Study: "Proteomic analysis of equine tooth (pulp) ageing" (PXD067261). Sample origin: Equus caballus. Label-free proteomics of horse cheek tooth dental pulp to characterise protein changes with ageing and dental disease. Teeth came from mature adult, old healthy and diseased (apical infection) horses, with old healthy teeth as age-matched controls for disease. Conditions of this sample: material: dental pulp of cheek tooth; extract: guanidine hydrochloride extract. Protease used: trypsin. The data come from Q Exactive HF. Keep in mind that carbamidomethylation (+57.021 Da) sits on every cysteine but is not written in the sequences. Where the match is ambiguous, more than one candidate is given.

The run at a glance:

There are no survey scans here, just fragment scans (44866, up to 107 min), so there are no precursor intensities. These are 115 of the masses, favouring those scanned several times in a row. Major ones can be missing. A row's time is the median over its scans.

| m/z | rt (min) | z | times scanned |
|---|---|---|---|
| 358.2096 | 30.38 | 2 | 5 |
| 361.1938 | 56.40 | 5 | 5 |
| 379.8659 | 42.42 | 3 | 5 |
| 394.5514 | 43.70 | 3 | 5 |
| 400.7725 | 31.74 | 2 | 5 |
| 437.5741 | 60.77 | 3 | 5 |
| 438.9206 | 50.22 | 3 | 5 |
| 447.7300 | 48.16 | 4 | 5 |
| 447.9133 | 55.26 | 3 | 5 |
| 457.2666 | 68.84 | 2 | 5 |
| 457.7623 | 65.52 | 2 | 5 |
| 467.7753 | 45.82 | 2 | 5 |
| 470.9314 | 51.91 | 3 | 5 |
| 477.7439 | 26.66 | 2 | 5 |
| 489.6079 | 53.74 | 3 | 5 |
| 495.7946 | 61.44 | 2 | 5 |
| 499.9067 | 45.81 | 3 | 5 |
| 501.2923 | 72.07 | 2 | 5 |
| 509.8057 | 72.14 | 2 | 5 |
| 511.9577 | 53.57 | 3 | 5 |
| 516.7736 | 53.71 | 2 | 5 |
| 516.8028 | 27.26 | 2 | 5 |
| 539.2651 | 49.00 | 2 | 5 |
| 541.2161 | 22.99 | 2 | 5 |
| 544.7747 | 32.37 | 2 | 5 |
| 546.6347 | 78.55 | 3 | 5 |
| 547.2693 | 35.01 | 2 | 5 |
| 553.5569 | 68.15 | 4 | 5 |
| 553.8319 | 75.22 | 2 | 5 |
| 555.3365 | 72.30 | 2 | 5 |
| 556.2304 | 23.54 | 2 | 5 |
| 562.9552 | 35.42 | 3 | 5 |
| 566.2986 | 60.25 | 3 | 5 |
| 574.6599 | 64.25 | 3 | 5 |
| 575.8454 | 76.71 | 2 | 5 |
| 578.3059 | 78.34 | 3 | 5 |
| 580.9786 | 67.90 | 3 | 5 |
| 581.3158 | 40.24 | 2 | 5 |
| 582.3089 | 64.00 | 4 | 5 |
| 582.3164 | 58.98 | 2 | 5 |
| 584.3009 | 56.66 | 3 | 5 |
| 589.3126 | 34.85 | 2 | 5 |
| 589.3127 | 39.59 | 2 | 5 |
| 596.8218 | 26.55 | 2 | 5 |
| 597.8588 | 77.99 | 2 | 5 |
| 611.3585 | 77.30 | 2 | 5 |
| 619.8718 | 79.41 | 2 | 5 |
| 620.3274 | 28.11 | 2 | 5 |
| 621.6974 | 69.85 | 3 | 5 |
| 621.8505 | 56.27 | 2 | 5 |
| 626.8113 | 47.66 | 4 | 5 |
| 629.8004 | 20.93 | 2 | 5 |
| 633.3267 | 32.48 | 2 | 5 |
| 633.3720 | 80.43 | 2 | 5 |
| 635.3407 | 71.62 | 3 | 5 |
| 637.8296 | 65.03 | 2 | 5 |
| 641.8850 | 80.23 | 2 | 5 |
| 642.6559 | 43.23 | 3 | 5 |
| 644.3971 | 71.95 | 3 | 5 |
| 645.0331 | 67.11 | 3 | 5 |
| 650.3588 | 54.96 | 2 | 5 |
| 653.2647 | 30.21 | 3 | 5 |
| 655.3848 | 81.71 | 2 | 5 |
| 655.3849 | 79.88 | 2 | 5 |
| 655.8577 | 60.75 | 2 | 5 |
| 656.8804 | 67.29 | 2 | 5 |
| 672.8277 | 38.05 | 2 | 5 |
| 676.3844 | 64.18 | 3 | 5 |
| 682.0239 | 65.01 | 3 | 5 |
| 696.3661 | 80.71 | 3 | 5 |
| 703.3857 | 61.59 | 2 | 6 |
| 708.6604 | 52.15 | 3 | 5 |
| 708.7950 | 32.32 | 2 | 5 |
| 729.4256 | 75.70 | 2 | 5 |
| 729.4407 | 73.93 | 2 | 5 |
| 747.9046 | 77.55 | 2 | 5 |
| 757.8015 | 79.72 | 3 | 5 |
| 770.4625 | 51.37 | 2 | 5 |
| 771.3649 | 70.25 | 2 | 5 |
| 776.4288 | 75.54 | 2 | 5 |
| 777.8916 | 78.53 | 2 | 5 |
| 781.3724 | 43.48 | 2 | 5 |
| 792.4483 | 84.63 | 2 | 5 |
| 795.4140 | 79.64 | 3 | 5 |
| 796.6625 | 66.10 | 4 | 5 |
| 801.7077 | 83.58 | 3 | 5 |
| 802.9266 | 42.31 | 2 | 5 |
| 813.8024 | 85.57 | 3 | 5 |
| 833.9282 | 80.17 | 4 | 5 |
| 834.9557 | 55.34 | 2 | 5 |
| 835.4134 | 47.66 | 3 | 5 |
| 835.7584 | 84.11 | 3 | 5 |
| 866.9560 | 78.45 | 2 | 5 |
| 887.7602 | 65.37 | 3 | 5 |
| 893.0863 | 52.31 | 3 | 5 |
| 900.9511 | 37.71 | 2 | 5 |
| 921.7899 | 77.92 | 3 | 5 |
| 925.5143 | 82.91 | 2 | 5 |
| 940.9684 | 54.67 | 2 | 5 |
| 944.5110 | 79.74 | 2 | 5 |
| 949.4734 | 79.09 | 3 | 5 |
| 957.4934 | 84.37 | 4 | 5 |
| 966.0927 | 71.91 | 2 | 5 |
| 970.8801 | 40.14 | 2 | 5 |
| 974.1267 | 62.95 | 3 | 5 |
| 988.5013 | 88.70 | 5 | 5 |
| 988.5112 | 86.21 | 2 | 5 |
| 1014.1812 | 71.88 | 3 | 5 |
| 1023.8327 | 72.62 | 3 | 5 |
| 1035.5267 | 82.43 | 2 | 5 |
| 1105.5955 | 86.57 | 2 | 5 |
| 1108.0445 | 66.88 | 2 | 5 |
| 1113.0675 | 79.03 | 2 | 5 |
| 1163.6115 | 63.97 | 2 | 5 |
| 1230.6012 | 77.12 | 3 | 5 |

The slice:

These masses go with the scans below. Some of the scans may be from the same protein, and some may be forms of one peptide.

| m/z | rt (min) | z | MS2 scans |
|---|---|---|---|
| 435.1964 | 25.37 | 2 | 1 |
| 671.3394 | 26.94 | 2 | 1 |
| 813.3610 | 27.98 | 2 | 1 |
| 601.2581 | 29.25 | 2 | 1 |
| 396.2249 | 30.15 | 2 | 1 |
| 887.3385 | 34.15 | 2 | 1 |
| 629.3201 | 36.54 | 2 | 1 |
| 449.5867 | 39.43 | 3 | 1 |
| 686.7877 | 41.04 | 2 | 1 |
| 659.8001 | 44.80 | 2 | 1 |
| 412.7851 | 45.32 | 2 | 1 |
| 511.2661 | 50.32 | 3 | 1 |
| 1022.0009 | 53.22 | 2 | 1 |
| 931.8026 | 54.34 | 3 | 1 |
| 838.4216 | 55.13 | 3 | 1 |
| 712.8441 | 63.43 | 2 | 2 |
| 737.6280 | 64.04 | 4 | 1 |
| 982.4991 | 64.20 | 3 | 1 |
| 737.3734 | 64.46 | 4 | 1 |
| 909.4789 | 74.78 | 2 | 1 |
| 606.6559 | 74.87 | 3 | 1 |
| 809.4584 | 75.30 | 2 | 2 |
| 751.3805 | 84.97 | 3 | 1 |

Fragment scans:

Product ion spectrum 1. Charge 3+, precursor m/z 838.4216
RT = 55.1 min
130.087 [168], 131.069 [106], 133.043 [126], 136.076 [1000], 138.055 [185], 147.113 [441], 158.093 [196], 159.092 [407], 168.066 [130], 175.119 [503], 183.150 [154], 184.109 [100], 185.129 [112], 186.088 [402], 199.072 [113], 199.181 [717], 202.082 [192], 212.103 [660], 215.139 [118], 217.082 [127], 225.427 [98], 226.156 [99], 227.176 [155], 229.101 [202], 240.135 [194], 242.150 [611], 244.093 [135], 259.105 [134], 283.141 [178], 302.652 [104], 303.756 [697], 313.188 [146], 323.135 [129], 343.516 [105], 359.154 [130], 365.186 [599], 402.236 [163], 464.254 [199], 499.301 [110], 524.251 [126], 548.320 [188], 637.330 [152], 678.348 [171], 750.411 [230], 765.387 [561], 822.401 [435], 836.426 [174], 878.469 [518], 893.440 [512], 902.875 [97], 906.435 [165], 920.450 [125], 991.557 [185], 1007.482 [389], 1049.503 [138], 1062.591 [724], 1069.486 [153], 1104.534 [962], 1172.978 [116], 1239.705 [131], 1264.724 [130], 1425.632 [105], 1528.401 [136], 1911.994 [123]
Annotated peaks: 147.113 y1 +K | 365.186 y3 +SM | 464.254 y4 +V | 678.348 y6 +DV | 765.387 y7 +S | 822.401 y8 +G | 893.440 y9 +A | 1007.482 y10 +N | 1104.534 y11 +P | 227.176 b2 +LI | 637.330 b6 | 750.411 b7 +I | 878.469 b9 +GA | 991.557 b10 +L | 1062.591 b11 +A | 130.087 y1-NH3 | 131.069 y2-NH3++ | 199.181 a2 | 158.093 int NA-CO | 184.109 int PN-CO | 185.129 int AL | 186.088 int NA | 199.072 int SE-H2O | 212.103 int PN | 217.082 int SE | 242.150 int IGA | 283.141 int PNA | 313.188 int GALA | 359.154 int GSDV
Peptide candidates: {"LISGEHIGALAMSEPNAGSDVVSMK": "99%"}
Source protein: Isovaleryl-CoA dehydrogenase, mitochondrial (IVD, A0A3Q2L685)

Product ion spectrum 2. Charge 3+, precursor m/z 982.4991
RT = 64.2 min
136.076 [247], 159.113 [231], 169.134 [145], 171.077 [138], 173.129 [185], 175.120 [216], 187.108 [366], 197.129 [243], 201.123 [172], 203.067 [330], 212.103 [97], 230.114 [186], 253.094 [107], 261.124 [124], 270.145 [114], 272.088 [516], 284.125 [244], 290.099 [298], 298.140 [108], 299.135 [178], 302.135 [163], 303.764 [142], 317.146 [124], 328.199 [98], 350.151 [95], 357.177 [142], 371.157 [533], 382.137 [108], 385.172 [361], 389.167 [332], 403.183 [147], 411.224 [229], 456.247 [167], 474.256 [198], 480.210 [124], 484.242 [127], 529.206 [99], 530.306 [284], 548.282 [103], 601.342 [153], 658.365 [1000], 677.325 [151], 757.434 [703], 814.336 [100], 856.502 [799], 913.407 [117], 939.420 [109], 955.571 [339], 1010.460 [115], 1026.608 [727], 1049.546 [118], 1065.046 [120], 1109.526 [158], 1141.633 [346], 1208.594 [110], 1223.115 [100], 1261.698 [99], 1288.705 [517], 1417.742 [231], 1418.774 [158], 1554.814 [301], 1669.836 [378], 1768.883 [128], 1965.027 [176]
Annotated peaks: 175.120 y1 +R | 530.306 y6 | 601.342 y7 +A | 658.365 y8 +G | 757.434 y9 +V | 856.502 y10 +V | 955.571 y11 +V | 1026.608 y12 +A | 1141.633 y13 +D | 1288.705 y14 +F | 1417.742 y15 +E | 1554.814 y16 +H | 1669.836 y17 +D | 1965.027 y20 +PVV | 187.108 b2 +VS | 302.135 b3 +D | 389.167 b4 +S | 1208.594 b23++ | 328.199 y3-NH3 | 284.125 b3-H2O | 371.157 b4-H2O | 484.242 b5-H2O | 159.113 a2 | 169.134 int PV-CO | 173.129 int SI-CO | 197.129 int PV | 201.123 int SI | 203.067 int SD | 212.103 int TQ-H2O | 230.114 int TQ | 253.094 int DH | 261.124 int YP | 272.088 int SDS-H2O | 290.099 int SDS | 299.135 int STQ-H2O | 317.146 int STQ | 382.137 int DHE | 403.183 int SDSI | 411.224 int PVVD | 480.210 int STQY | 529.206 int DHEF | 548.282 int PVVDH | 677.325 int PVVDHE | 136.076 imm. Y
Peptide candidates: {"VSDSISTQYPVVDHEFDAVVVGAGGAGLR": "99%"}
Source protein: Succinate dehydrogenase [ubiquinone] flavoprotein subunit, mitochondrial (SDHA, A0A3Q2LMT8)

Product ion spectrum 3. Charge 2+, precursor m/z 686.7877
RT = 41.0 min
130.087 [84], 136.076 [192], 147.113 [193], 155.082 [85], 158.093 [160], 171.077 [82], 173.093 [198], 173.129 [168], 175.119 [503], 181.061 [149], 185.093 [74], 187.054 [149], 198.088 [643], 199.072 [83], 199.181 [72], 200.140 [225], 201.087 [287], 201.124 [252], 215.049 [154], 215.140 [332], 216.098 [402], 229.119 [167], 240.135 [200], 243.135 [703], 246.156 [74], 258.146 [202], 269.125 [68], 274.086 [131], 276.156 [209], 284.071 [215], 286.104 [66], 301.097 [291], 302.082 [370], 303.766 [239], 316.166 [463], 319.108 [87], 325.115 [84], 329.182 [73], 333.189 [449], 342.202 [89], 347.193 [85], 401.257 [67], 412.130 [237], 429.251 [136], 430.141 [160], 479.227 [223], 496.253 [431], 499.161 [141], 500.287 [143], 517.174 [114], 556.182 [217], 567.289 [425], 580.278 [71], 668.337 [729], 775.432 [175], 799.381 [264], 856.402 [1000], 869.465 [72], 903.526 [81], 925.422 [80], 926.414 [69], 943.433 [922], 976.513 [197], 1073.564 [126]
Annotated peaks: 175.119 y1 +R | 333.189 y3 +GT | 496.253 y4 +Y | 567.289 y5 +A | 668.337 y6 +T | 799.381 y7 +M | 856.402 y8 +G | 943.433 y9 +S | 319.108 b3 +CAS | 430.141 b4 +Q[Ammonia-loss] | 517.174 b5 +S | 158.093 y1-NH3 | 316.166 y3-NH3 | 479.227 y4-NH3 | 925.422 y9-H2O | 926.414 y9-NH3 | 301.097 b3-H2O | 412.130 b4-H2O | 499.161 b5-H2O | 556.182 b6-H2O | 155.082 int TA-H2O | 171.077 int SQ[Ammonia-loss]-CO | 173.093 int TA | 181.061 int SQ[Ammonia-loss]-H2O | 199.072 int SQ[Ammonia-loss] | 286.104 int SQ[Ammonia-loss]S | 136.076 imm. Y
Peptide candidates: {"CASQ[Ammonia-loss]SGMTAYGTR": "60%", "anything else": "40%"}
Source protein: Calponin (CNN2, A0A3Q2HEE5), if the peptide is right

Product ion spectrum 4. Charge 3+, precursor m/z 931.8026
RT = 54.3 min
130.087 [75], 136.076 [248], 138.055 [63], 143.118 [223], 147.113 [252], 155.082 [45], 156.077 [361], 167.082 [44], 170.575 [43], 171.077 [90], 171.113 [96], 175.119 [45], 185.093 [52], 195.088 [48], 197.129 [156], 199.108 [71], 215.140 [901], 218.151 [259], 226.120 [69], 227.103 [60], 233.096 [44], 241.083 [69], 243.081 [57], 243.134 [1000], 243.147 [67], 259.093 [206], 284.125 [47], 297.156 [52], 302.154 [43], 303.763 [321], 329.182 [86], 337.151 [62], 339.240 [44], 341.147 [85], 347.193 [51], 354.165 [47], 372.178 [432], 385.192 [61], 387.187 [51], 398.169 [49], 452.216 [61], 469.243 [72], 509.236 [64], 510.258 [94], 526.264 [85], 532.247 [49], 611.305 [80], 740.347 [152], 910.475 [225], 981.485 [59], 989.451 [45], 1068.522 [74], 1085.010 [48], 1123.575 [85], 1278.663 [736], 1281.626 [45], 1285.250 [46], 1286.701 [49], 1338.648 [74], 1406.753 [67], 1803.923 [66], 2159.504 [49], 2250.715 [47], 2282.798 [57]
Annotated peaks: 147.113 y1 +K | 218.151 y2 +A | 347.193 y3 +E | 510.258 y4 +Y | 611.305 y5 +T | 740.347 y6 +E | 981.485 y8 +LQ | 1068.522 y9 +S | 1278.663 y11 +PL | 1406.753 y12 +K | 1803.923 y16 | 243.134 b2 +LE | 372.178 b3 +E | 130.087 y1-NH3 | 329.182 y3-H2O | 354.165 b3-H2O | 215.140 a2 | 143.118 int GL-CO | 155.082 int GP | 171.113 int GL | 199.108 int PE-CO | 227.103 int PE | 241.083 int EE-H2O | 243.147 int NK | 259.093 int EE | 284.125 int GPE | 302.154 int MGL | 339.240 int KPL | 341.147 int PEN | 387.187 int GLTD | 398.169 int GPEN | 469.243 int PENK | 136.076 imm. Y
Peptide candidates: {"LEEMGLTDVGPENKPLSLQETYEAK with an M+2 precursor": "99%"}
Source protein: Septin 10 (SEPTIN10, A0A9L0T5S2)

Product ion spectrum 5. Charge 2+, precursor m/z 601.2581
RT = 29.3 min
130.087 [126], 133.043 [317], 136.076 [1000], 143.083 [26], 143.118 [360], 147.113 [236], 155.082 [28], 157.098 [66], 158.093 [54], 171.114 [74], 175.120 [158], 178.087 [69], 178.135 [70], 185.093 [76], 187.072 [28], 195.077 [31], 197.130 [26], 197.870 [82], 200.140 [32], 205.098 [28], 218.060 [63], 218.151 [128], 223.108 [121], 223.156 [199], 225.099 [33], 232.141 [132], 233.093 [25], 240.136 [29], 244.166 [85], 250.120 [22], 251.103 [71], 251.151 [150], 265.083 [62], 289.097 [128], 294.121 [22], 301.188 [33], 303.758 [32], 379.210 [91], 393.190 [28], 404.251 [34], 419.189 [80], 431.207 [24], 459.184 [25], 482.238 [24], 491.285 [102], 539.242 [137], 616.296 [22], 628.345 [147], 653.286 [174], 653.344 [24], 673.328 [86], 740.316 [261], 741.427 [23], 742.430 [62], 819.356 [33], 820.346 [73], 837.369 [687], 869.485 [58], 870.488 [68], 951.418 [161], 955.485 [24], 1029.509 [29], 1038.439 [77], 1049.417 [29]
Annotated peaks: 175.120 y1 +R | 232.141 y2 +G | 379.210 y3 +F | 539.242 y4 +C | 653.286 y5 +N | 740.316 y6 +S | 837.369 y7 +P | 419.189 y7++ | 951.418 y8 +N | 1038.439 y9 +S | 251.103 b2 +YS | 158.093 y1-NH3 | 819.356 y7-H2O | 820.346 y7-NH3 | 233.093 b2-H2O | 223.108 a2 | 157.098 int PS-CO | 185.093 int PS | 205.098 int FG | 133.043 imm. C(cam) | 136.076 imm. Y
Peptide candidates: {"YSNPSNCFGR": "99%"}
Source protein: Alpha-2-macroglobulin (A2M, F6RI47)
Probably mixed in: GLCGAIHSSVAK [z=2] - 147.113 y1 | 171.114 b2 | 218.151 y2 | 404.251 y4 | 491.285 y5 | 628.345 y6 | 741.427 y7 | 869.485 y9

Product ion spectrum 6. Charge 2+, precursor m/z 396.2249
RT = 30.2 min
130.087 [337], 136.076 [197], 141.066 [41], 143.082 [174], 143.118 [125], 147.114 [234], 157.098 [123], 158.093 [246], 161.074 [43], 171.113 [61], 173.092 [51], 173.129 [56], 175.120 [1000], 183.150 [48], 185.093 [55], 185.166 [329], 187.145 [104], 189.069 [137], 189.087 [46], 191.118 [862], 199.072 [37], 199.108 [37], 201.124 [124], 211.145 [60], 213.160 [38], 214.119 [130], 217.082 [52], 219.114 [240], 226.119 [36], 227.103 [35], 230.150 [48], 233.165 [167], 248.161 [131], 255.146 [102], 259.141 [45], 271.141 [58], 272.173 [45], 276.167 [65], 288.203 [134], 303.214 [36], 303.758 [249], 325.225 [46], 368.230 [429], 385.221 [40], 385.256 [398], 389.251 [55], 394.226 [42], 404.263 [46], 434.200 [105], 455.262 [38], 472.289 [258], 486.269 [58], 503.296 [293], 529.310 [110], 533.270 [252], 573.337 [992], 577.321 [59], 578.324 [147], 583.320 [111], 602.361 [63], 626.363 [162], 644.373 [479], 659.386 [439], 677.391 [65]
Annotated peaks: 175.120 y1 +R | 288.203 y2 +L | 385.256 y3 +P | 472.289 y4 +S | 573.337 y5 +T | 644.373 y6 +A | 219.114 b2 +FA | 158.093 y1-NH3 | 368.230 y3-NH3 | 455.262 y4-NH3 | 626.363 y6-H2O | 191.118 a2 | 157.098 int SP-CO | 173.092 int AT | 183.150 int PL-CO | 185.093 int SP | 189.087 int TS | 211.145 int PL
Peptide candidates: {"FATSPLR": "99%"}
Source protein: Protein transport protein Sec31A (SEC31A, F6Q3I9)

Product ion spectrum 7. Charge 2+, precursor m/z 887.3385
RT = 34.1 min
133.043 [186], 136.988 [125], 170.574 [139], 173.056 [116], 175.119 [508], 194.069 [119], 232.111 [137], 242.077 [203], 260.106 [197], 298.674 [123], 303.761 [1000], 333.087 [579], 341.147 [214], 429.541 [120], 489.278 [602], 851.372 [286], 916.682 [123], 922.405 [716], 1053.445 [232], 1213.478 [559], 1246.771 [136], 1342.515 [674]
Annotated peaks: 175.119 y1 +R | 489.278 y4 +NTV | 851.372 y7 +CSD | 922.405 y8 +A | 1053.445 y9 +M | 1213.478 y10 +C | 1342.515 y11 +E | 173.056 b2 +GD | 333.087 b3 +C | 232.111 int CV-CO | 260.106 int CV | 133.043 imm. C(cam)
Peptide candidates: {"GDCVECMACSDNTVR": "99%"}
Source protein: Mannose-6-phosphate isomerase (MPI, A0A9L0S621)

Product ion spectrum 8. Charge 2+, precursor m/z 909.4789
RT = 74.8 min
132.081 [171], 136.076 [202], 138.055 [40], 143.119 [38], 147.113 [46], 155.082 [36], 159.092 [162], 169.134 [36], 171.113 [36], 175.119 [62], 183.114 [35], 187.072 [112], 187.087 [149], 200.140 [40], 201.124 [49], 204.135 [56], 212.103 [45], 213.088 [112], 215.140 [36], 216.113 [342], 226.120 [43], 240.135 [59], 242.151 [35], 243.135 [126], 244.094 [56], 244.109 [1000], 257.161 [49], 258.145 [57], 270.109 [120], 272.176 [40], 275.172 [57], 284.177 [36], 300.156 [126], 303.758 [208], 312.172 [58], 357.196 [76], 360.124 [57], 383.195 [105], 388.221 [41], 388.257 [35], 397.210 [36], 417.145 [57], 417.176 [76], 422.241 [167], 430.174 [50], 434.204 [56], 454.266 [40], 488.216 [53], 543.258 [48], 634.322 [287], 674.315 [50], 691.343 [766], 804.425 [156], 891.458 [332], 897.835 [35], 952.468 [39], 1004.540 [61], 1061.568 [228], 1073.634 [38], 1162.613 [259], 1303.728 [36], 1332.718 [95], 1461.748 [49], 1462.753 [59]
Annotated peaks: 147.113 y1 +K | 275.172 y2 +Q | 422.241 y3 +F | 634.322 y5 +PD | 691.343 y6 +G | 804.425 y7 +I | 891.458 y8 +S | 1004.540 y9 +L | 1061.568 y10 +G | 1162.613 y11 +T | 1332.718 y13 +GL | 244.109 b2 +GW | 357.196 b3 +I | 543.258 b5 +EG | 257.161 y2-H2O | 258.145 y2-NH3 | 674.315 y6-NH3 | 216.113 a2 | 143.119 int GL-CO | 155.082 int GP | 171.113 int GL | 183.114 int LS-H2O | 187.072 int EG | 201.124 int LS | 213.088 int PD | 215.140 int LT | 243.135 int IE | 270.109 int GPD | 300.156 int IEG | 383.195 int IGPD | 417.176 int GPDF | 488.216 int PDFQ | 159.092 imm. W
Peptide candidates: {"GWIEGLTGLSIGPDFQK": "99%"}
Source protein: Calponin (CNN2, A0A3Q2HEE5)

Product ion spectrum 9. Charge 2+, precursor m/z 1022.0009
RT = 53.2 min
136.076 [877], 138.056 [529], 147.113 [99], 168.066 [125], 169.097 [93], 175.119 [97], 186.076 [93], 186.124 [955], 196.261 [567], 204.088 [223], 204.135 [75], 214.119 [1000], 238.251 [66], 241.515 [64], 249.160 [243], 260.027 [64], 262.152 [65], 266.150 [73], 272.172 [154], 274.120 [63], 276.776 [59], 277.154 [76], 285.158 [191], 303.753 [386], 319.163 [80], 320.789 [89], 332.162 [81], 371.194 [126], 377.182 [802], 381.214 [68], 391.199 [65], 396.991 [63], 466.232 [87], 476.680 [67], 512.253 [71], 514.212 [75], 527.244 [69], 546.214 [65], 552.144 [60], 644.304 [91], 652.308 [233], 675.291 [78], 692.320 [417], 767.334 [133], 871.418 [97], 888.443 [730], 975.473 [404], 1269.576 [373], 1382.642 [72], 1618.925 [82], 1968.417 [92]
Annotated peaks: 147.113 y1 +K | 692.320 y6 | 888.443 y8 +PV | 975.473 y9 +S | 1269.576 y11 +MY | 214.119 b2 +NV | 377.182 b3 +Y | 675.291 y6-NH3 | 871.418 y8-NH3 | 644.304 b6-NH3 | 186.124 a2 | 249.160 int YI-CO | 277.154 int YI | 285.158 int ING | 371.194 int SPVS | 391.199 int YIN | 136.076 imm. Y
Peptide candidates: {"NVYINGIMYSPVSNTNEK": "90%"}
Source protein: Alpha-2-macroglobulin (A2M, F6RI47)

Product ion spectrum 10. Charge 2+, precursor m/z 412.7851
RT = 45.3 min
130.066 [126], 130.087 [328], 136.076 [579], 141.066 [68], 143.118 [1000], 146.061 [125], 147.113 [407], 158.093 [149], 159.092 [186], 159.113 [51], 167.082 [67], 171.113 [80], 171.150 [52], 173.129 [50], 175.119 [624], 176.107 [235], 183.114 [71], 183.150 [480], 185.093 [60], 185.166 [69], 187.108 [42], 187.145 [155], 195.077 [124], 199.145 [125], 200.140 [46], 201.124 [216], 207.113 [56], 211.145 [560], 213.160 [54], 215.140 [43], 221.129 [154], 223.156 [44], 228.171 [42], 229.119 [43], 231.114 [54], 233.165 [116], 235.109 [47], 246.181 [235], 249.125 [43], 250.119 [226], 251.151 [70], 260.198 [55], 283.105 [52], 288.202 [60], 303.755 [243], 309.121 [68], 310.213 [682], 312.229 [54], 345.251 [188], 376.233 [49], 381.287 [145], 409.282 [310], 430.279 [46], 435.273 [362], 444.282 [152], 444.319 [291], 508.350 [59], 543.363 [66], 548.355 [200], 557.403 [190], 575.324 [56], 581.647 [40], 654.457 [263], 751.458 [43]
Annotated peaks: 147.113 y1 +K | 246.181 y2 +V | 345.251 y3 +V | 444.319 y4 +V | 557.403 y5 +L | 654.457 y6 +P | 171.113 b2 +GI | 130.087 y1-NH3 | 228.171 y2-H2O | 143.118 a2 | 310.213 int PLV | 312.229 int LVV | 409.282 int PLVV | 508.350 int PLVVV
Peptide candidates: {"GIPLVVVK": "99%"}
Source protein: Aminopeptidase (ERAP2, F6RHC5)

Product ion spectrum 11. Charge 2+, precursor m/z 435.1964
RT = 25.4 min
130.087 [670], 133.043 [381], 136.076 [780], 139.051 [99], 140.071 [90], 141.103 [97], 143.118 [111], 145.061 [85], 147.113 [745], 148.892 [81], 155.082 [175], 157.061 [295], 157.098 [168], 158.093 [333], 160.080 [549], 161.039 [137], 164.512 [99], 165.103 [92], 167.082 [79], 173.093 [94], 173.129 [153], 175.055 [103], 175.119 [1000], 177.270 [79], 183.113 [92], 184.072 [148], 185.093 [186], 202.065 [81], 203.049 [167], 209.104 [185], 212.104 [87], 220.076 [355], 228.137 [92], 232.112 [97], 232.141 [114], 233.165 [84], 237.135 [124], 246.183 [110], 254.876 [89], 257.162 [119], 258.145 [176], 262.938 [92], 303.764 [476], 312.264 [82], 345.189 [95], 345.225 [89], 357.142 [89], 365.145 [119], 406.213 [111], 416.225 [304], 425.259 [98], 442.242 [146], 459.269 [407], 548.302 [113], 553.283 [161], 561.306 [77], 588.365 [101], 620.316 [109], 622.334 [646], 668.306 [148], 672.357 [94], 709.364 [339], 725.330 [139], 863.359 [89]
Annotated peaks: 147.113 y1 +K | 246.183 y2 +V | 406.213 y3 +C | 553.283 y4 +F | 668.306 y5 +D | 725.330 y6 +G | 145.061 b2 +GS | 130.087 y1-NH3 | 184.072 b3-H2O | 133.043 imm. C(cam)
Peptide candidates: {"GSGDFCVK": "99%"}
Source protein: Adenosylhomocysteinase like 2 (AHCYL2, A0A3Q2HT50)

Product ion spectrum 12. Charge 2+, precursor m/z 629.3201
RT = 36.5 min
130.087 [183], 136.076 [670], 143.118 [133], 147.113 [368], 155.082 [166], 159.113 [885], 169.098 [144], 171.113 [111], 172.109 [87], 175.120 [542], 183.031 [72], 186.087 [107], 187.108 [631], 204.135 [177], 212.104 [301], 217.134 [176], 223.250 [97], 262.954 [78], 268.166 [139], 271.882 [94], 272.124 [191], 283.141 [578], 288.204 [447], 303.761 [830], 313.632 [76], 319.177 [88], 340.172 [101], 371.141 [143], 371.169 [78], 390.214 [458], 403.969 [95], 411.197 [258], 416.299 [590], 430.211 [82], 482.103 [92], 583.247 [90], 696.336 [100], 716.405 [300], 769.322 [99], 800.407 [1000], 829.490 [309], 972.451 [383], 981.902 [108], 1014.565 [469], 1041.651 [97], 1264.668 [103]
Annotated peaks: 147.113 y1 +K | 204.135 y2 +G | 390.214 y3 +W | 800.407 y7 | 972.451 y9 +GD | 187.108 b2 +VS | 130.087 y1-NH3 | 169.098 b2-H2O | 268.166 b3-H2O | 159.113 a2 | 272.124 int VGD | 283.141 int PNA | 411.197 int PNAQ
Peptide candidates: {"VSVGDPNAQWGK": "99%"}
Source protein: Complement C2 (C2, A0A3Q2IDE0)
Probably mixed in: FPGQLNADLRK [z=2] - 416.299 y3 | 430.211 b4 | 716.405 y6 | 829.490 y7 | 1014.565 y9

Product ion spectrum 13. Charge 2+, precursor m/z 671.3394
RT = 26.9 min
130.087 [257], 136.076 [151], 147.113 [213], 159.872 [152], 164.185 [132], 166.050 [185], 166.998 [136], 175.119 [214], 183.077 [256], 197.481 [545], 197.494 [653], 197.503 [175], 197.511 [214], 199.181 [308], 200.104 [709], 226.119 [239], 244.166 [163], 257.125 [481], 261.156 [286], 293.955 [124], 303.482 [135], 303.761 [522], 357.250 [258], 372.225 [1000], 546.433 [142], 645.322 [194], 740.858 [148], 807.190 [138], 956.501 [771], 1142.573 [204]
Annotated peaks: 147.113 y1 +K | 244.166 y2 +P | 645.322 y6 | 956.501 y9 +PTL | 1142.573 y11 +GE | 200.104 b2 +AQ | 257.125 b3 +G | 130.087 y1-NH3 | 183.077 b2-NH3
Peptide candidates: {"AQGEPTLGQESPK": "99%"}
Source protein: Protein transport protein Sec31A (SEC31A, F6Q3I9)

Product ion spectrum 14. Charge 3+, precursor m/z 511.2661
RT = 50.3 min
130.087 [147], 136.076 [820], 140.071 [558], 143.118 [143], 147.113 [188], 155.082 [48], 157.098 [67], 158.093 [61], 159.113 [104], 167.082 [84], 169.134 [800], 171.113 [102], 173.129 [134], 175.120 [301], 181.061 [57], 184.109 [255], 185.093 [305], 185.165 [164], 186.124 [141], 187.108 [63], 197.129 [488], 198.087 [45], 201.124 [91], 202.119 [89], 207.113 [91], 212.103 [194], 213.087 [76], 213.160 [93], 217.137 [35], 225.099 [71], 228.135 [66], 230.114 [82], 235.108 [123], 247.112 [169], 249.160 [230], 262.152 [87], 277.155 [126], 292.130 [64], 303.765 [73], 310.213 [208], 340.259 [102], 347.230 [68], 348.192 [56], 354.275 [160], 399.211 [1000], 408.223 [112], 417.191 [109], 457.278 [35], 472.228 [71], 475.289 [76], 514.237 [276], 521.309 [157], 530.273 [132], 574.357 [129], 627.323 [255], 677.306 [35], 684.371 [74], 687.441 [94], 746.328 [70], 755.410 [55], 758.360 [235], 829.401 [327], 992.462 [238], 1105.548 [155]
Annotated peaks: 175.120 y1 +R | 262.152 y2 +S | 399.211 y3 +H | 514.237 y4 +D | 627.323 y5 +L | 758.360 y6 +M | 829.401 y7 +A | 992.462 y8 +Y | 1105.548 y9 +L | 230.114 b2 +QT | 158.093 y1-NH3 | 212.103 b2-H2O | 213.087 b2-NH3 | 408.223 b4-H2O | 521.309 b5-H2O | 684.371 b6-H2O | 755.410 b7-H2O | 202.119 a2 | 169.134 int PV-CO | 185.165 int VL-CO | 197.129 int PV | 207.113 int YA-CO | 213.160 int VL | 225.099 int HS | 235.108 int YA | 249.160 int LY-CO | 277.155 int LY | 310.213 int PVL | 348.192 int LYA | 136.076 imm. Y
Peptide candidates: {"QTPVLYAMLDHSR with an M+1 precursor": "90%"}
Source protein: Myelin protein P0 (MPZ, Q6WEB5)

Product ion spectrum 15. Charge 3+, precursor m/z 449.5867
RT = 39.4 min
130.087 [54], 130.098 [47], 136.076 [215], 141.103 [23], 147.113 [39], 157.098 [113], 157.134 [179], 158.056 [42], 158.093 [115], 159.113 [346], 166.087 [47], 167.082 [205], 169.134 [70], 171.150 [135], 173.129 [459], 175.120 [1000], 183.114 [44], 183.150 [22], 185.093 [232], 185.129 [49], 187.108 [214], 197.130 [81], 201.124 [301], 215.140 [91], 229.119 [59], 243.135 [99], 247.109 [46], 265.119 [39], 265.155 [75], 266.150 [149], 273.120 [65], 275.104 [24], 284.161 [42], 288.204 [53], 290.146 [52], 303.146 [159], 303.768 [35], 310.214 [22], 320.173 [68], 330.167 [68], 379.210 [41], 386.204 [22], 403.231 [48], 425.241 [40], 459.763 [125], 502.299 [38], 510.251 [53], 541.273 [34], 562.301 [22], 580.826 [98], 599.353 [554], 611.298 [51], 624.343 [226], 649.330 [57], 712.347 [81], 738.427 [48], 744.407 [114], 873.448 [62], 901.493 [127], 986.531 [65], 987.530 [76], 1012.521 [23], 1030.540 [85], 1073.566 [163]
Annotated peaks: 175.120 y1 +R | 290.146 y2 +D | 403.231 y3 +I | 502.299 y4 +V | 599.353 y5 +P | 459.763 y7++ +YR | 580.826 y9++ +LE | 624.343 y10++ +S | 187.108 b2 +VS | 158.093 y1-NH3 | 273.120 y2-NH3 | 386.204 y3-NH3 | 738.427 y6-NH3 | 901.493 y7-NH3 | 1030.540 y8-NH3 | 159.113 a2 | 169.134 int PV-CO | 173.129 int SL-CO | 183.114 int SL-H2O | 197.130 int PV | 201.124 int SL | 215.140 int LE-CO | 229.119 int ID | 243.135 int LE | 310.214 int PVI | 320.173 int YR | 330.167 int SLE | 425.241 int PVID | 562.301 int LEYR | 136.076 imm. Y
Peptide candidates: {"VSLEYRPVIDR": "99%"}
Source protein: Succinate dehydrogenase [ubiquinone] flavoprotein subunit, mitochondrial (SDHA, A0A3Q2LMT8)

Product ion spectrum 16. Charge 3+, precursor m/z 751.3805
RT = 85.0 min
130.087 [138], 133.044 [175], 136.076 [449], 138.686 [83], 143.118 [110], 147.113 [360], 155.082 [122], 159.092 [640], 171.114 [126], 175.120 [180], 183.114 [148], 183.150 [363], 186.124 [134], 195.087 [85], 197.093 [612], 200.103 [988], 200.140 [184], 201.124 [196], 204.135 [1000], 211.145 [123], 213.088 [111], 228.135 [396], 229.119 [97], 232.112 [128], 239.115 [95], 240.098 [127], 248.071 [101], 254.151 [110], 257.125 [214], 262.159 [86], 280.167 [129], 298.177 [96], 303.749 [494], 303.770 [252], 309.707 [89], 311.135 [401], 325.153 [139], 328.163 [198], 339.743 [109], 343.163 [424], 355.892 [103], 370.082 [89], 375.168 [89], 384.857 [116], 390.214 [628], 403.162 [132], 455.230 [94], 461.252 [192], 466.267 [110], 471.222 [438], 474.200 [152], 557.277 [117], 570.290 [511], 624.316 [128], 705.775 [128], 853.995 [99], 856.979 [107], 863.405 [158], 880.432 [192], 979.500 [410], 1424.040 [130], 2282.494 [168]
Annotated peaks: 147.113 y1 +K | 204.135 y2 +G | 390.214 y3 +W | 461.252 y4 +A | 624.316 y5 +Y | 880.432 y7 +QQ | 979.500 y8 +V | 343.163 b3 +[Acetyl]-TAQ | 471.222 b4 +Q | 570.290 b5 +V | 130.087 y1-NH3 | 186.124 y2-H2O | 863.405 y7-NH3 | 197.093 b2-H2O | 325.153 b3-H2O | 183.114 int LS-H2O | 183.150 int PL-CO | 200.103 int AQ | 200.140 int QV-CO | 201.124 int LS | 211.145 int PL | 228.135 int QV | 248.071 int SC | 257.125 int QQ | 280.167 int PLS-H2O | 298.177 int PLS | 328.163 int AQQ | 557.277 int PLSCV | 133.044 imm. C(cam) | 136.076 imm. Y | 159.092 imm. W
Peptide candidates: {"[Acetyl]-TAQQVFPLSCVVQQYAWGK": "99%"}
Source protein: Mannose-6-phosphate isomerase (MPI, A0A9L0S621)

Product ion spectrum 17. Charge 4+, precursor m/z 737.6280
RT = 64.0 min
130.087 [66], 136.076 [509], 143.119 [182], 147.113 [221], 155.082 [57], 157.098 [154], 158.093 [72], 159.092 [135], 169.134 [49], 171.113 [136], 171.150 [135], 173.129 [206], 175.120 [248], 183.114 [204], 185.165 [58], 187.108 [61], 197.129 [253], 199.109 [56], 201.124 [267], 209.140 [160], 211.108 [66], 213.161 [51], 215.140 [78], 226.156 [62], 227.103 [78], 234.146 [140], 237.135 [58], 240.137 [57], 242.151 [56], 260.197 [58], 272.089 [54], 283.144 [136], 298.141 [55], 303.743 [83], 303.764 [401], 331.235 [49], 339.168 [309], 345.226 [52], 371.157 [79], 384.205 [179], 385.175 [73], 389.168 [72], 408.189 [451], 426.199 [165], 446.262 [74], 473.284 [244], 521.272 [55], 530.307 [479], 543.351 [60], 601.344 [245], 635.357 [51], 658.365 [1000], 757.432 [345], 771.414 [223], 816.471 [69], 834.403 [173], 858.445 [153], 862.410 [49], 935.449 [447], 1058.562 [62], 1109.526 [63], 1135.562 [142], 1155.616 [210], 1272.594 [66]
Annotated peaks: 175.120 y1 +R | 345.226 y3 +GL | 473.284 y5 +GA | 530.307 y6 +G | 601.344 y7 +A | 658.365 y8 +G | 757.432 y9 +V | 187.108 b2 +VS | 389.168 b4 +DS | 158.093 y1-NH3 | 371.157 b4-H2O | 1135.562 b21-H2O++ | 242.151 int AGL | 136.076 imm. Y
Peptide candidates: {"VSDSISTQYPVVDHEFDAVVVGAGGAGLR with an M+2 precursor": "90%"}
Source protein: Succinate dehydrogenase [ubiquinone] flavoprotein subunit, mitochondrial (SDHA, A0A3Q2LMT8)

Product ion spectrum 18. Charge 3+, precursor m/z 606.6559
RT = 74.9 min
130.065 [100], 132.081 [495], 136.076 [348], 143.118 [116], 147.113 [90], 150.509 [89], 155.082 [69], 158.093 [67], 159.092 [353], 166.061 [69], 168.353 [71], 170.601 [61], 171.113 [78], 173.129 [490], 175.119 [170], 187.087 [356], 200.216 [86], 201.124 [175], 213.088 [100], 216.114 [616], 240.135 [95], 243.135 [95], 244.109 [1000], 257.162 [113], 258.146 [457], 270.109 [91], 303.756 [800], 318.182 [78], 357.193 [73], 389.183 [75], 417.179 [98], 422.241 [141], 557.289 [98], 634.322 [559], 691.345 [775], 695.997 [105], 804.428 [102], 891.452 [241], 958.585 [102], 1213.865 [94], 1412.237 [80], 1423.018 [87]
The same neutral mass as scan 8, in a different charge state and at about the same time. Shared peaks include that scan's b2, b3, y1, y3, y5, y6, y7 and y8.
Annotated peaks: 147.113 y1 +K | 422.241 y3 +FQ | 634.322 y5 +PD | 691.345 y6 +G | 804.428 y7 +I | 891.452 y8 +S | 244.109 b2 +GW | 357.193 b3 +I | 257.162 y2-H2O | 258.146 y2-NH3 | 216.114 a2 | 143.118 int GL-CO | 155.082 int GP | 171.113 int GL | 173.129 int LS-CO | 201.124 int LS | 213.088 int PD | 243.135 int IE | 270.109 int GPD | 417.179 int GPDF | 159.092 imm. W
Peptide candidates: {"GWIEGLTGLSIGPDFQK": "99%"}
Source protein: Calponin (CNN2, A0A3Q2HEE5)

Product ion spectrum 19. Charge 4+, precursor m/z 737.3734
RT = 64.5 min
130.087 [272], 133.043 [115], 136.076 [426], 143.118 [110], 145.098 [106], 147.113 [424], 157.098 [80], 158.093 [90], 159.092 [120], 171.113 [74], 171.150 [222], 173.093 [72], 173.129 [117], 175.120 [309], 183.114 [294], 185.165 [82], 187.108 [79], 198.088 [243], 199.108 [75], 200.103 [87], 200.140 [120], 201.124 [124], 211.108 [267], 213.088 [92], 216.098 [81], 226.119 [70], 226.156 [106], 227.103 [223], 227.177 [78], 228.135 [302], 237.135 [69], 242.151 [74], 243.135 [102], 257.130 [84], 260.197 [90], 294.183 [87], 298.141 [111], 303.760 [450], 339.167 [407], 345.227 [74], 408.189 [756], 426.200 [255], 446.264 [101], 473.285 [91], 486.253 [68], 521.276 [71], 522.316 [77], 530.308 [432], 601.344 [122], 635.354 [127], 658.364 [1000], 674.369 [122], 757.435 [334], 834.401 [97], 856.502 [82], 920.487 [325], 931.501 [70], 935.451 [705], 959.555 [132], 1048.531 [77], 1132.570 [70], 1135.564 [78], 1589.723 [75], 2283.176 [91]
Annotated peaks: 175.120 y1 +R | 345.227 y3 +GL | 473.285 y5 +GA | 530.308 y6 +G | 601.344 y7 +A | 658.364 y8 +G | 757.435 y9 +V | 856.502 y10 +V | 187.108 b2 +VS | 158.093 y1-NH3 | 1135.564 b21-H2O++ | 228.135 int VGA | 242.151 int AGL | 136.076 imm. Y
Peptide candidates: {"VSDSISTQYPVVDHEFDAVVVGAGGAGLR with an M+1 precursor": "85%", "anything else": "15%"}
Source protein: Succinate dehydrogenase [ubiquinone] flavoprotein subunit, mitochondrial (SDHA, A0A3Q2LMT8)

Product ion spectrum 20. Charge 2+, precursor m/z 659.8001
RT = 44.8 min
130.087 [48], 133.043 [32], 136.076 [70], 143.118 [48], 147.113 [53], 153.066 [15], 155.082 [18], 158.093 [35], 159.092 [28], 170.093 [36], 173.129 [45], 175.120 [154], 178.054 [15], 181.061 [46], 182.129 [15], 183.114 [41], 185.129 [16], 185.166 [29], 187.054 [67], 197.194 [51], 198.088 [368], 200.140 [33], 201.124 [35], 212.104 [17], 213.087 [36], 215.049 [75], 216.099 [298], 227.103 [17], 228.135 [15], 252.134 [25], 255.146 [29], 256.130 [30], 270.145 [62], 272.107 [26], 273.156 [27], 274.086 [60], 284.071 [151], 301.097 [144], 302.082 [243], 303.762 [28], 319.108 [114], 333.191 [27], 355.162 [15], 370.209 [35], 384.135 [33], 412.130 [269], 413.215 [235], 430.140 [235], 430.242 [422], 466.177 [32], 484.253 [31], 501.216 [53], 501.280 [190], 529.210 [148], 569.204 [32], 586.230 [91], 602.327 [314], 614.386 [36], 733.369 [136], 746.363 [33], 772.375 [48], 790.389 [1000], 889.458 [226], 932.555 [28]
Annotated peaks: 175.120 y1 +R | 333.191 y3 +GT | 430.242 y4 +P | 501.280 y5 +A | 602.327 y6 +T | 733.369 y7 +M | 790.389 y8 +G | 889.458 y9 +V | 319.108 b3 +CAS | 430.140 b4 +Q[Ammonia-loss] | 529.210 b5 +V | 586.230 b6 +G | 158.093 y1-NH3 | 413.215 y4-NH3 | 484.253 y5-NH3 | 772.375 y8-H2O | 301.097 b3-H2O | 412.130 b4-H2O | 569.204 b6-NH3 | 133.043 a1 | 501.216 a5 | 155.082 int PG | 252.134 int TAP-H2O | 256.130 int PGT | 270.145 int TAP | 355.162 int SQ[Ammonia-loss]VG
Peptide candidates: {"CASQ[Ammonia-loss]VGMTAPGTR": "70%", "anything else": "30%"}
Source protein: Calponin (CNN2, A0A3Q2HEE5), if the peptide is right

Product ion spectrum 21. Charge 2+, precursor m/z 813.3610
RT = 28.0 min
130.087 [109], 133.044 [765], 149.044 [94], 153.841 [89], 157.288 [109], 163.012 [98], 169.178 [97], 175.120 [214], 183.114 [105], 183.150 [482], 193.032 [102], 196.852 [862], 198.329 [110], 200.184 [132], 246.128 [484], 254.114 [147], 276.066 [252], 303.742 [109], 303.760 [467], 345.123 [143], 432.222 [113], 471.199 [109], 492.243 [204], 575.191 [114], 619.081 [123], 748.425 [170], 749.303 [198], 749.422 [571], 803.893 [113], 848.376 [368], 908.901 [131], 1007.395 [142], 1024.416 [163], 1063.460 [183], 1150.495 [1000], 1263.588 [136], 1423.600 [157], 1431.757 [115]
Annotated peaks: 175.120 y1 +R | 432.222 y3 +EQ | 749.303 y6 +SDD | 848.376 y7 +V | 1063.460 y9 +SQ | 1150.495 y10 +S | 1263.588 y11 +I | 1423.600 y12 +C | 345.123 b3-H2O | 133.044 imm. C(cam)
Peptide candidates: {"TTCISSQVSDDEQR": "99%"}
Source protein: Septin 10 (SEPTIN10, A0A9L0T5S2)

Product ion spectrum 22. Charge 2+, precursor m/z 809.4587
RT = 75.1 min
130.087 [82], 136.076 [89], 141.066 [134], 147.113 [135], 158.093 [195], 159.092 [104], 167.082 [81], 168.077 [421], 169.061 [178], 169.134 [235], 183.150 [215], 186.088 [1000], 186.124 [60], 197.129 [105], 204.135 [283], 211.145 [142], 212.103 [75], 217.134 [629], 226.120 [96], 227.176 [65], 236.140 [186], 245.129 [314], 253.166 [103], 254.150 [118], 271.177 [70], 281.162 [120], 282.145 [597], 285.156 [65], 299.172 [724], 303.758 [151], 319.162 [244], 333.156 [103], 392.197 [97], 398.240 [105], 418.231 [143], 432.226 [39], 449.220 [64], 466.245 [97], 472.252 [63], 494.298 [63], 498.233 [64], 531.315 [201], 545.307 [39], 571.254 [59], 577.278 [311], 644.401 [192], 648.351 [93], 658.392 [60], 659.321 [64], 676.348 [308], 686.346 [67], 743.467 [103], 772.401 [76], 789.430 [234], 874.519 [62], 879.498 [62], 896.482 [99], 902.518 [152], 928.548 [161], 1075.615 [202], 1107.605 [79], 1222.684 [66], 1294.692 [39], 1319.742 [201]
Annotated peaks: 147.113 y1 +K | 204.135 y2 +G | 319.162 y3 +D | 418.231 y4 +V | 531.315 y5 +L | 644.401 y6 +L | 743.467 y7 +V | 928.548 y9 +GQ | 1075.615 y10 +F | 1222.684 y11 +F | 1319.742 y12 +P | 186.088 b2 +QG | 299.172 b3 +I | 130.087 y1-NH3 | 186.124 y2-H2O | 168.077 b2-H2O | 169.061 b2-NH3 | 281.162 b3-H2O | 282.145 b3-NH3 | 158.093 a2 | 271.177 a3 | 183.150 int IP-CO | 211.145 int IP | 217.134 int PF-CO | 227.176 int LL | 245.129 int PF | 285.156 int GQV | 333.156 int FGQ | 392.197 int PFF | 398.240 int GQVL | 432.226 int FGQV | 449.220 int PFFG | 577.278 int PFFGQ | 676.348 int PFFGQV
Peptide candidates: {"QGIPFFGQVLLVDGK": "99%"}
Source protein: Alpha-2-macroglobulin (A2M, F6RI47)

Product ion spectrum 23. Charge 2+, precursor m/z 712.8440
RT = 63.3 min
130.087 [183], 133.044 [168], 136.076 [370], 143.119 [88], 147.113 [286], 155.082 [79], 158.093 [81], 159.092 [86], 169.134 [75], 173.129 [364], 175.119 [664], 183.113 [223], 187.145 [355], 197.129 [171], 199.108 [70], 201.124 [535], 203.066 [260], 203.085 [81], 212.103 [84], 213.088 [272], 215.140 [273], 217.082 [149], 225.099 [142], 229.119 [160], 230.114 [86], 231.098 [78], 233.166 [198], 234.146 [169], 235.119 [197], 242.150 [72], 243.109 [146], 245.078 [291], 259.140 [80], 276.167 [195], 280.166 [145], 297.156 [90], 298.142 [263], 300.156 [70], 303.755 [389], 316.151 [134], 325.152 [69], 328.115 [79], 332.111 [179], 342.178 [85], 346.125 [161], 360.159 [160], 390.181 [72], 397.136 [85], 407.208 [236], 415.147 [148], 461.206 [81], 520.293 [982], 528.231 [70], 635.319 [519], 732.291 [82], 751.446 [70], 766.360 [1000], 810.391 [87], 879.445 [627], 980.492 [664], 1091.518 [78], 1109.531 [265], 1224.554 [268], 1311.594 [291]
Annotated peaks: 175.119 y1 +R | 276.167 y2 +T | 407.208 y3 +M | 520.293 y4 +I | 635.319 y5 +D | 766.360 y6 +M | 879.445 y7 +L | 980.492 y8 +T | 1109.531 y9 +E | 1224.554 y10 +D | 1311.594 y11 +S | 201.124 b2 +LS | 316.151 b3 +D | 158.093 y1-NH3 | 259.140 y2-NH3 | 390.181 y3-NH3 | 1091.518 y9-H2O | 183.113 b2-H2O | 298.142 b3-H2O | 528.231 b5-H2O | 173.129 a2 | 187.145 int TL-CO | 197.129 int TL-H2O | 203.066 int SD | 213.088 int ET-H2O | 215.140 int TL | 217.082 int DE-CO | 229.119 int DI | 231.098 int ET | 245.078 int DE | 328.115 int DET-H2O | 332.111 int SDE | 346.125 int DET | 360.159 int LMD | 461.206 int TLMD
Peptide candidates: {"LSDETLMDIMTR": "99%"}
Source protein: hexokinase (HK1, A0A5F5PLX4)

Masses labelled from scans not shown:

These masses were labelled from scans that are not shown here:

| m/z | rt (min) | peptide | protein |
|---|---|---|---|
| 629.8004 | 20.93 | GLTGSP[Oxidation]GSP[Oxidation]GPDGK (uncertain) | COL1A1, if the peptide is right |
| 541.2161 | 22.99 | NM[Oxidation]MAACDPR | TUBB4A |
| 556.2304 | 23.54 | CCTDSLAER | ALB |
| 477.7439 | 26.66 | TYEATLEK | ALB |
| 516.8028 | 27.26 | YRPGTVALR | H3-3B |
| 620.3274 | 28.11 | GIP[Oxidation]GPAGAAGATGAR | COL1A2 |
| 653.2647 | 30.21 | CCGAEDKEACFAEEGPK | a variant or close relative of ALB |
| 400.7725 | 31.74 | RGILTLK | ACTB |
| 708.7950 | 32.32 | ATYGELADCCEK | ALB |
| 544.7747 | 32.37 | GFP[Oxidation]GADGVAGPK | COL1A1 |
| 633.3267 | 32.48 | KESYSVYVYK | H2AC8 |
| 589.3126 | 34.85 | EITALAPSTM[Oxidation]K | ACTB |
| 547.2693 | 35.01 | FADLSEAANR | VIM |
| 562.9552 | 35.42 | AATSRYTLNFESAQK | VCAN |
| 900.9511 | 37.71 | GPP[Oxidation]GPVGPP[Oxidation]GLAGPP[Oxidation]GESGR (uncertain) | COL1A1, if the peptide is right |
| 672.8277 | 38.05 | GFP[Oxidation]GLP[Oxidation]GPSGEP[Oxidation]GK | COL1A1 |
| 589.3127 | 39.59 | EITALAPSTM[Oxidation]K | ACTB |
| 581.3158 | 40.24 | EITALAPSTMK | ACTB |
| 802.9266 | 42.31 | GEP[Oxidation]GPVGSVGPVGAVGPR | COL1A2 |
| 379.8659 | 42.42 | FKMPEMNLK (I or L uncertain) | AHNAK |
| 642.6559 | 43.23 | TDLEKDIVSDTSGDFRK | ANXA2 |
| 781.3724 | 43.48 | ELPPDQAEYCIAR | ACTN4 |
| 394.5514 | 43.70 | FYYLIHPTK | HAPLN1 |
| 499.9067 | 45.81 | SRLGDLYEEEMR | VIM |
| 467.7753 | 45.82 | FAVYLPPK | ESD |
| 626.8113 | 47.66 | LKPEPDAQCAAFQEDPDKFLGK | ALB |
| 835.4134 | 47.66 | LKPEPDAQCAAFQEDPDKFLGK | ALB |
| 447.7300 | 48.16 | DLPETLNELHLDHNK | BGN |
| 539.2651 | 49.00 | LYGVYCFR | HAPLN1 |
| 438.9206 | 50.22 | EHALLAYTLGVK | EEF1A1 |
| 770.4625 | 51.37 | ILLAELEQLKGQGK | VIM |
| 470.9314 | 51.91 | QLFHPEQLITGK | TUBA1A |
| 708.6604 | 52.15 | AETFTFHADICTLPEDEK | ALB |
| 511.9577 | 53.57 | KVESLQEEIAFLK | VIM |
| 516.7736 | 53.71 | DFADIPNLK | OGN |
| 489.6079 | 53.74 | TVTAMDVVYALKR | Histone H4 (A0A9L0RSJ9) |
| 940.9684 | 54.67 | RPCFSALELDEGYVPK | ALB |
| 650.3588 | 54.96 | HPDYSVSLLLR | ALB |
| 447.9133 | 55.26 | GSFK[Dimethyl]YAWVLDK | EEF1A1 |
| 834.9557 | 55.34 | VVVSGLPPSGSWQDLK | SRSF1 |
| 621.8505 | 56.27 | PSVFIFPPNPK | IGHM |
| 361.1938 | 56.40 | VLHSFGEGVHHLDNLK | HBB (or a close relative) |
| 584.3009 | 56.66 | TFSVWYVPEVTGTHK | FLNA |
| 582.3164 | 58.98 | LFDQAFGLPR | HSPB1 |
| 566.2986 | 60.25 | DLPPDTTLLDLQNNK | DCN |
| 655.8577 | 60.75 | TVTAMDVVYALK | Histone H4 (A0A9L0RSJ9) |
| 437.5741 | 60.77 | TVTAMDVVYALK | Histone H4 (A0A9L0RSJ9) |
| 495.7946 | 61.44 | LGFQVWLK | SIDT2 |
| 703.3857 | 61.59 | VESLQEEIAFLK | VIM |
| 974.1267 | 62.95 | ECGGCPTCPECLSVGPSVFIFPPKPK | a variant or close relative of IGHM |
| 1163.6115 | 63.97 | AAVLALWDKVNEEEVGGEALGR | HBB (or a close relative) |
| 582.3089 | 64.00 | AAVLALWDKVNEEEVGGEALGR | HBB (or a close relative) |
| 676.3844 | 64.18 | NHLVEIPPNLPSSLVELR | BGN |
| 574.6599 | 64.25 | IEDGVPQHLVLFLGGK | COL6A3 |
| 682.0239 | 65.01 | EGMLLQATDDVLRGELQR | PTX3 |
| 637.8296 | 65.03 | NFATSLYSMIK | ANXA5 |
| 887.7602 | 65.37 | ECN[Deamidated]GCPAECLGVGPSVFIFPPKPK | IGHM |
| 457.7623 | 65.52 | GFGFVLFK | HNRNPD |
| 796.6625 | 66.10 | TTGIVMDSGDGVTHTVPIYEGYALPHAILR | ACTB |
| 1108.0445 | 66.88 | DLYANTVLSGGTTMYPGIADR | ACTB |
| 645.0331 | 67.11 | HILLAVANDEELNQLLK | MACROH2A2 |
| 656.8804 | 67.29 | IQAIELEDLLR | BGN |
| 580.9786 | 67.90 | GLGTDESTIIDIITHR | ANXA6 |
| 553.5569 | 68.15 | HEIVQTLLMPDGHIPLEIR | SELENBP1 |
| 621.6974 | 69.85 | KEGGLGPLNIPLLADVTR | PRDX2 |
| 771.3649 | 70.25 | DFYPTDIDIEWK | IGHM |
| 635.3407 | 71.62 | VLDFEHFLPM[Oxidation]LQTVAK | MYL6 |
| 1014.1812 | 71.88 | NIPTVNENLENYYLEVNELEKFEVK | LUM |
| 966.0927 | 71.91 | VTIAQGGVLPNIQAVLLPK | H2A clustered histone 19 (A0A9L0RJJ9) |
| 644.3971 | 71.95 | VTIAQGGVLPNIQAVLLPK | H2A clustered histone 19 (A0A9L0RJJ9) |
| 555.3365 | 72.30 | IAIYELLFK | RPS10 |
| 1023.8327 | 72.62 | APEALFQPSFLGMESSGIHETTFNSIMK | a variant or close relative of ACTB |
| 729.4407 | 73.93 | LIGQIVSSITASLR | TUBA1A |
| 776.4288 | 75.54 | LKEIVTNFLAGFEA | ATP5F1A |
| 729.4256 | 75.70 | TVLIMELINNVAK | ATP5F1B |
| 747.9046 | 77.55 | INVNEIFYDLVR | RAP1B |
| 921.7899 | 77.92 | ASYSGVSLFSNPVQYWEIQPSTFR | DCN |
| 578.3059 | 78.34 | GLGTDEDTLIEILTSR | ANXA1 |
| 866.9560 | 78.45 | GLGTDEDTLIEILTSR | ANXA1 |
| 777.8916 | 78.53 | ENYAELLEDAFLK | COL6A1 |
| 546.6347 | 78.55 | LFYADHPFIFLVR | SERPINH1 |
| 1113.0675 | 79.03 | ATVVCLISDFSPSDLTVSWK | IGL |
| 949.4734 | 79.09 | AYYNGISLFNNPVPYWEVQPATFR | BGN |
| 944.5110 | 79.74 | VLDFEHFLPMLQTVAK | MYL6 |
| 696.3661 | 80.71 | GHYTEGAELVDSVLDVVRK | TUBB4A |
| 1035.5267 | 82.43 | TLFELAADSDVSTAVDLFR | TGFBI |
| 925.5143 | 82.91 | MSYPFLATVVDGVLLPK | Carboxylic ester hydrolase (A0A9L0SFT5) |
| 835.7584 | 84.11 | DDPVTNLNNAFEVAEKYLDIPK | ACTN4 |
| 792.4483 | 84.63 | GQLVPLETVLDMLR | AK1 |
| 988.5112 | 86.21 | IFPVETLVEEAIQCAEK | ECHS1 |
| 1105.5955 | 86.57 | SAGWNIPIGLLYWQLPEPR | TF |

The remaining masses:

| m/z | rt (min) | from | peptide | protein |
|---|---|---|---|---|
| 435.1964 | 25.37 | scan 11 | GSGDFCVK | AHCYL2 |
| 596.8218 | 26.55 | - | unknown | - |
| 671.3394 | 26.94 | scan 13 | AQGEPTLGQESPK | SEC31A |
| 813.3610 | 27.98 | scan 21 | TTCISSQVSDDEQR | SEPTIN10 |
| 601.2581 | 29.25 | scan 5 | YSNPSNCFGR | A2M |
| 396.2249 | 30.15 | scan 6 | FATSPLR | SEC31A |
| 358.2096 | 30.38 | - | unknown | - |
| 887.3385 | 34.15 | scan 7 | GDCVECMACSDNTVR | MPI |
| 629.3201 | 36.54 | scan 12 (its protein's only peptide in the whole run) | VSVGDPNAQWGK | Complement C2 (A0A3Q2IDE0) (rests on one peptide) |
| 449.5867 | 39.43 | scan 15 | VSLEYRPVIDR | SDHA |
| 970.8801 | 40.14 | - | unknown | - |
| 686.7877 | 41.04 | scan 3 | CASQ[Ammonia-loss]SGMTAYGTR (uncertain) | CNN2, if the peptide is right |
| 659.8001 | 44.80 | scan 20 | CASQ[Ammonia-loss]VGMTAPGTR (uncertain) | CNN2, if the peptide is right |
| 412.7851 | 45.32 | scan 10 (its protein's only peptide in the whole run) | GIPLVVVK | ERAP2 (rests on one peptide) |
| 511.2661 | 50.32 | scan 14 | QTPVLYAMLDHSR with an M+1 precursor | MPZ |
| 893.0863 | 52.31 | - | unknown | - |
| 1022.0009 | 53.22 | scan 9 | NVYINGIMYSPVSNTNEK | A2M |
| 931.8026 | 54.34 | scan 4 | LEEMGLTDVGPENKPLSLQETYEAK with an M+2 precursor | SEPTIN10 |
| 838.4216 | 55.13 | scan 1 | LISGEHIGALAMSEPNAGSDVVSMK | IVD |
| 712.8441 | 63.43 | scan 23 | LSDETLMDIMTR | HK1 |
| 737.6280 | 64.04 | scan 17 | VSDSISTQYPVVDHEFDAVVVGAGGAGLR with an M+2 precursor | SDHA |
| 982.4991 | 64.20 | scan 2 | VSDSISTQYPVVDHEFDAVVVGAGGAGLR | SDHA |
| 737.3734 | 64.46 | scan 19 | VSDSISTQYPVVDHEFDAVVVGAGGAGLR with an M+1 precursor | SDHA |
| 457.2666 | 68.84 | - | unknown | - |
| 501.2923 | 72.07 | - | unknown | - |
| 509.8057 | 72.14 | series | likely an ethoxylated polymer, in a series with steps of C2H4O | - |
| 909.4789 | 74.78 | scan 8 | GWIEGLTGLSIGPDFQK | CNN2 |
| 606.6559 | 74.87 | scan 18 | GWIEGLTGLSIGPDFQK | CNN2 |
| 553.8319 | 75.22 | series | likely an ethoxylated polymer, in a series with steps of C2H4O | - |
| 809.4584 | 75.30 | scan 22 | QGIPFFGQVLLVDGK | A2M |
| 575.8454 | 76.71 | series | likely an ethoxylated polymer, in a series with steps of C2H4O | - |
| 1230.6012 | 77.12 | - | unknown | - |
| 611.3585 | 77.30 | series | likely an ethoxylated polymer, in a series with steps of C2H4O | - |
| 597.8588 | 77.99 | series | likely an ethoxylated polymer, in a series with steps of C2H4O | - |
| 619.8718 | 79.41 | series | likely an ethoxylated polymer, in a series with steps of C2H4O | - |
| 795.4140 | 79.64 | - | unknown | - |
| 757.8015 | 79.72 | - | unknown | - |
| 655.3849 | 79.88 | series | likely an ethoxylated polymer, in a series with steps of C2H4O | - |
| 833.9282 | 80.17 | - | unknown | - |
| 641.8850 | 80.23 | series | likely an ethoxylated polymer, in a series with steps of C2H4O | - |
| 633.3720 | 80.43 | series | likely an ethoxylated polymer, in a series with steps of C2H4O | - |
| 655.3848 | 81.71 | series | likely an ethoxylated polymer, in a series with steps of C2H4O | - |
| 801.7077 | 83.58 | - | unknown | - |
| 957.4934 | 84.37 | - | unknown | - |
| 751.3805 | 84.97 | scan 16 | [Acetyl]-TAQQVFPLSCVVQQYAWGK | MPI |
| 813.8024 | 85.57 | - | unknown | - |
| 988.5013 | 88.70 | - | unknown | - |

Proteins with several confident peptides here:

- Scans 2, 15, 17 and 19: 2 peptides of Succinate dehydrogenase [ubiquinone] flavoprotein subunit, mitochondrial (SDHA, A0A3Q2LMT8). These scans cover residues 64-92 and 654-664 of its 681 residues.
- Scans 4 and 21: 2 peptides of Septin 10 (SEPTIN10, A0A9L0T5S2). These scans cover residues 19-32 and 327-351 of its 525 residues.
- Scans 5, 9 and 22: 3 peptides of Alpha-2-macroglobulin (A2M, F6RI47). These scans cover residues 272-281, 361-375 and 649-666 of its 1476 residues.
- Scans 6 and 13: 2 peptides of Protein transport protein Sec31A (SEC31A, F6Q3I9). These scans cover residues 248-254 and 789-801 of its 1252 residues.
- Scans 7 and 16: 2 peptides of Mannose-6-phosphate isomerase (MPI, A0A9L0S621). These scans cover residues 46-64 and 325-339 of its 467 residues.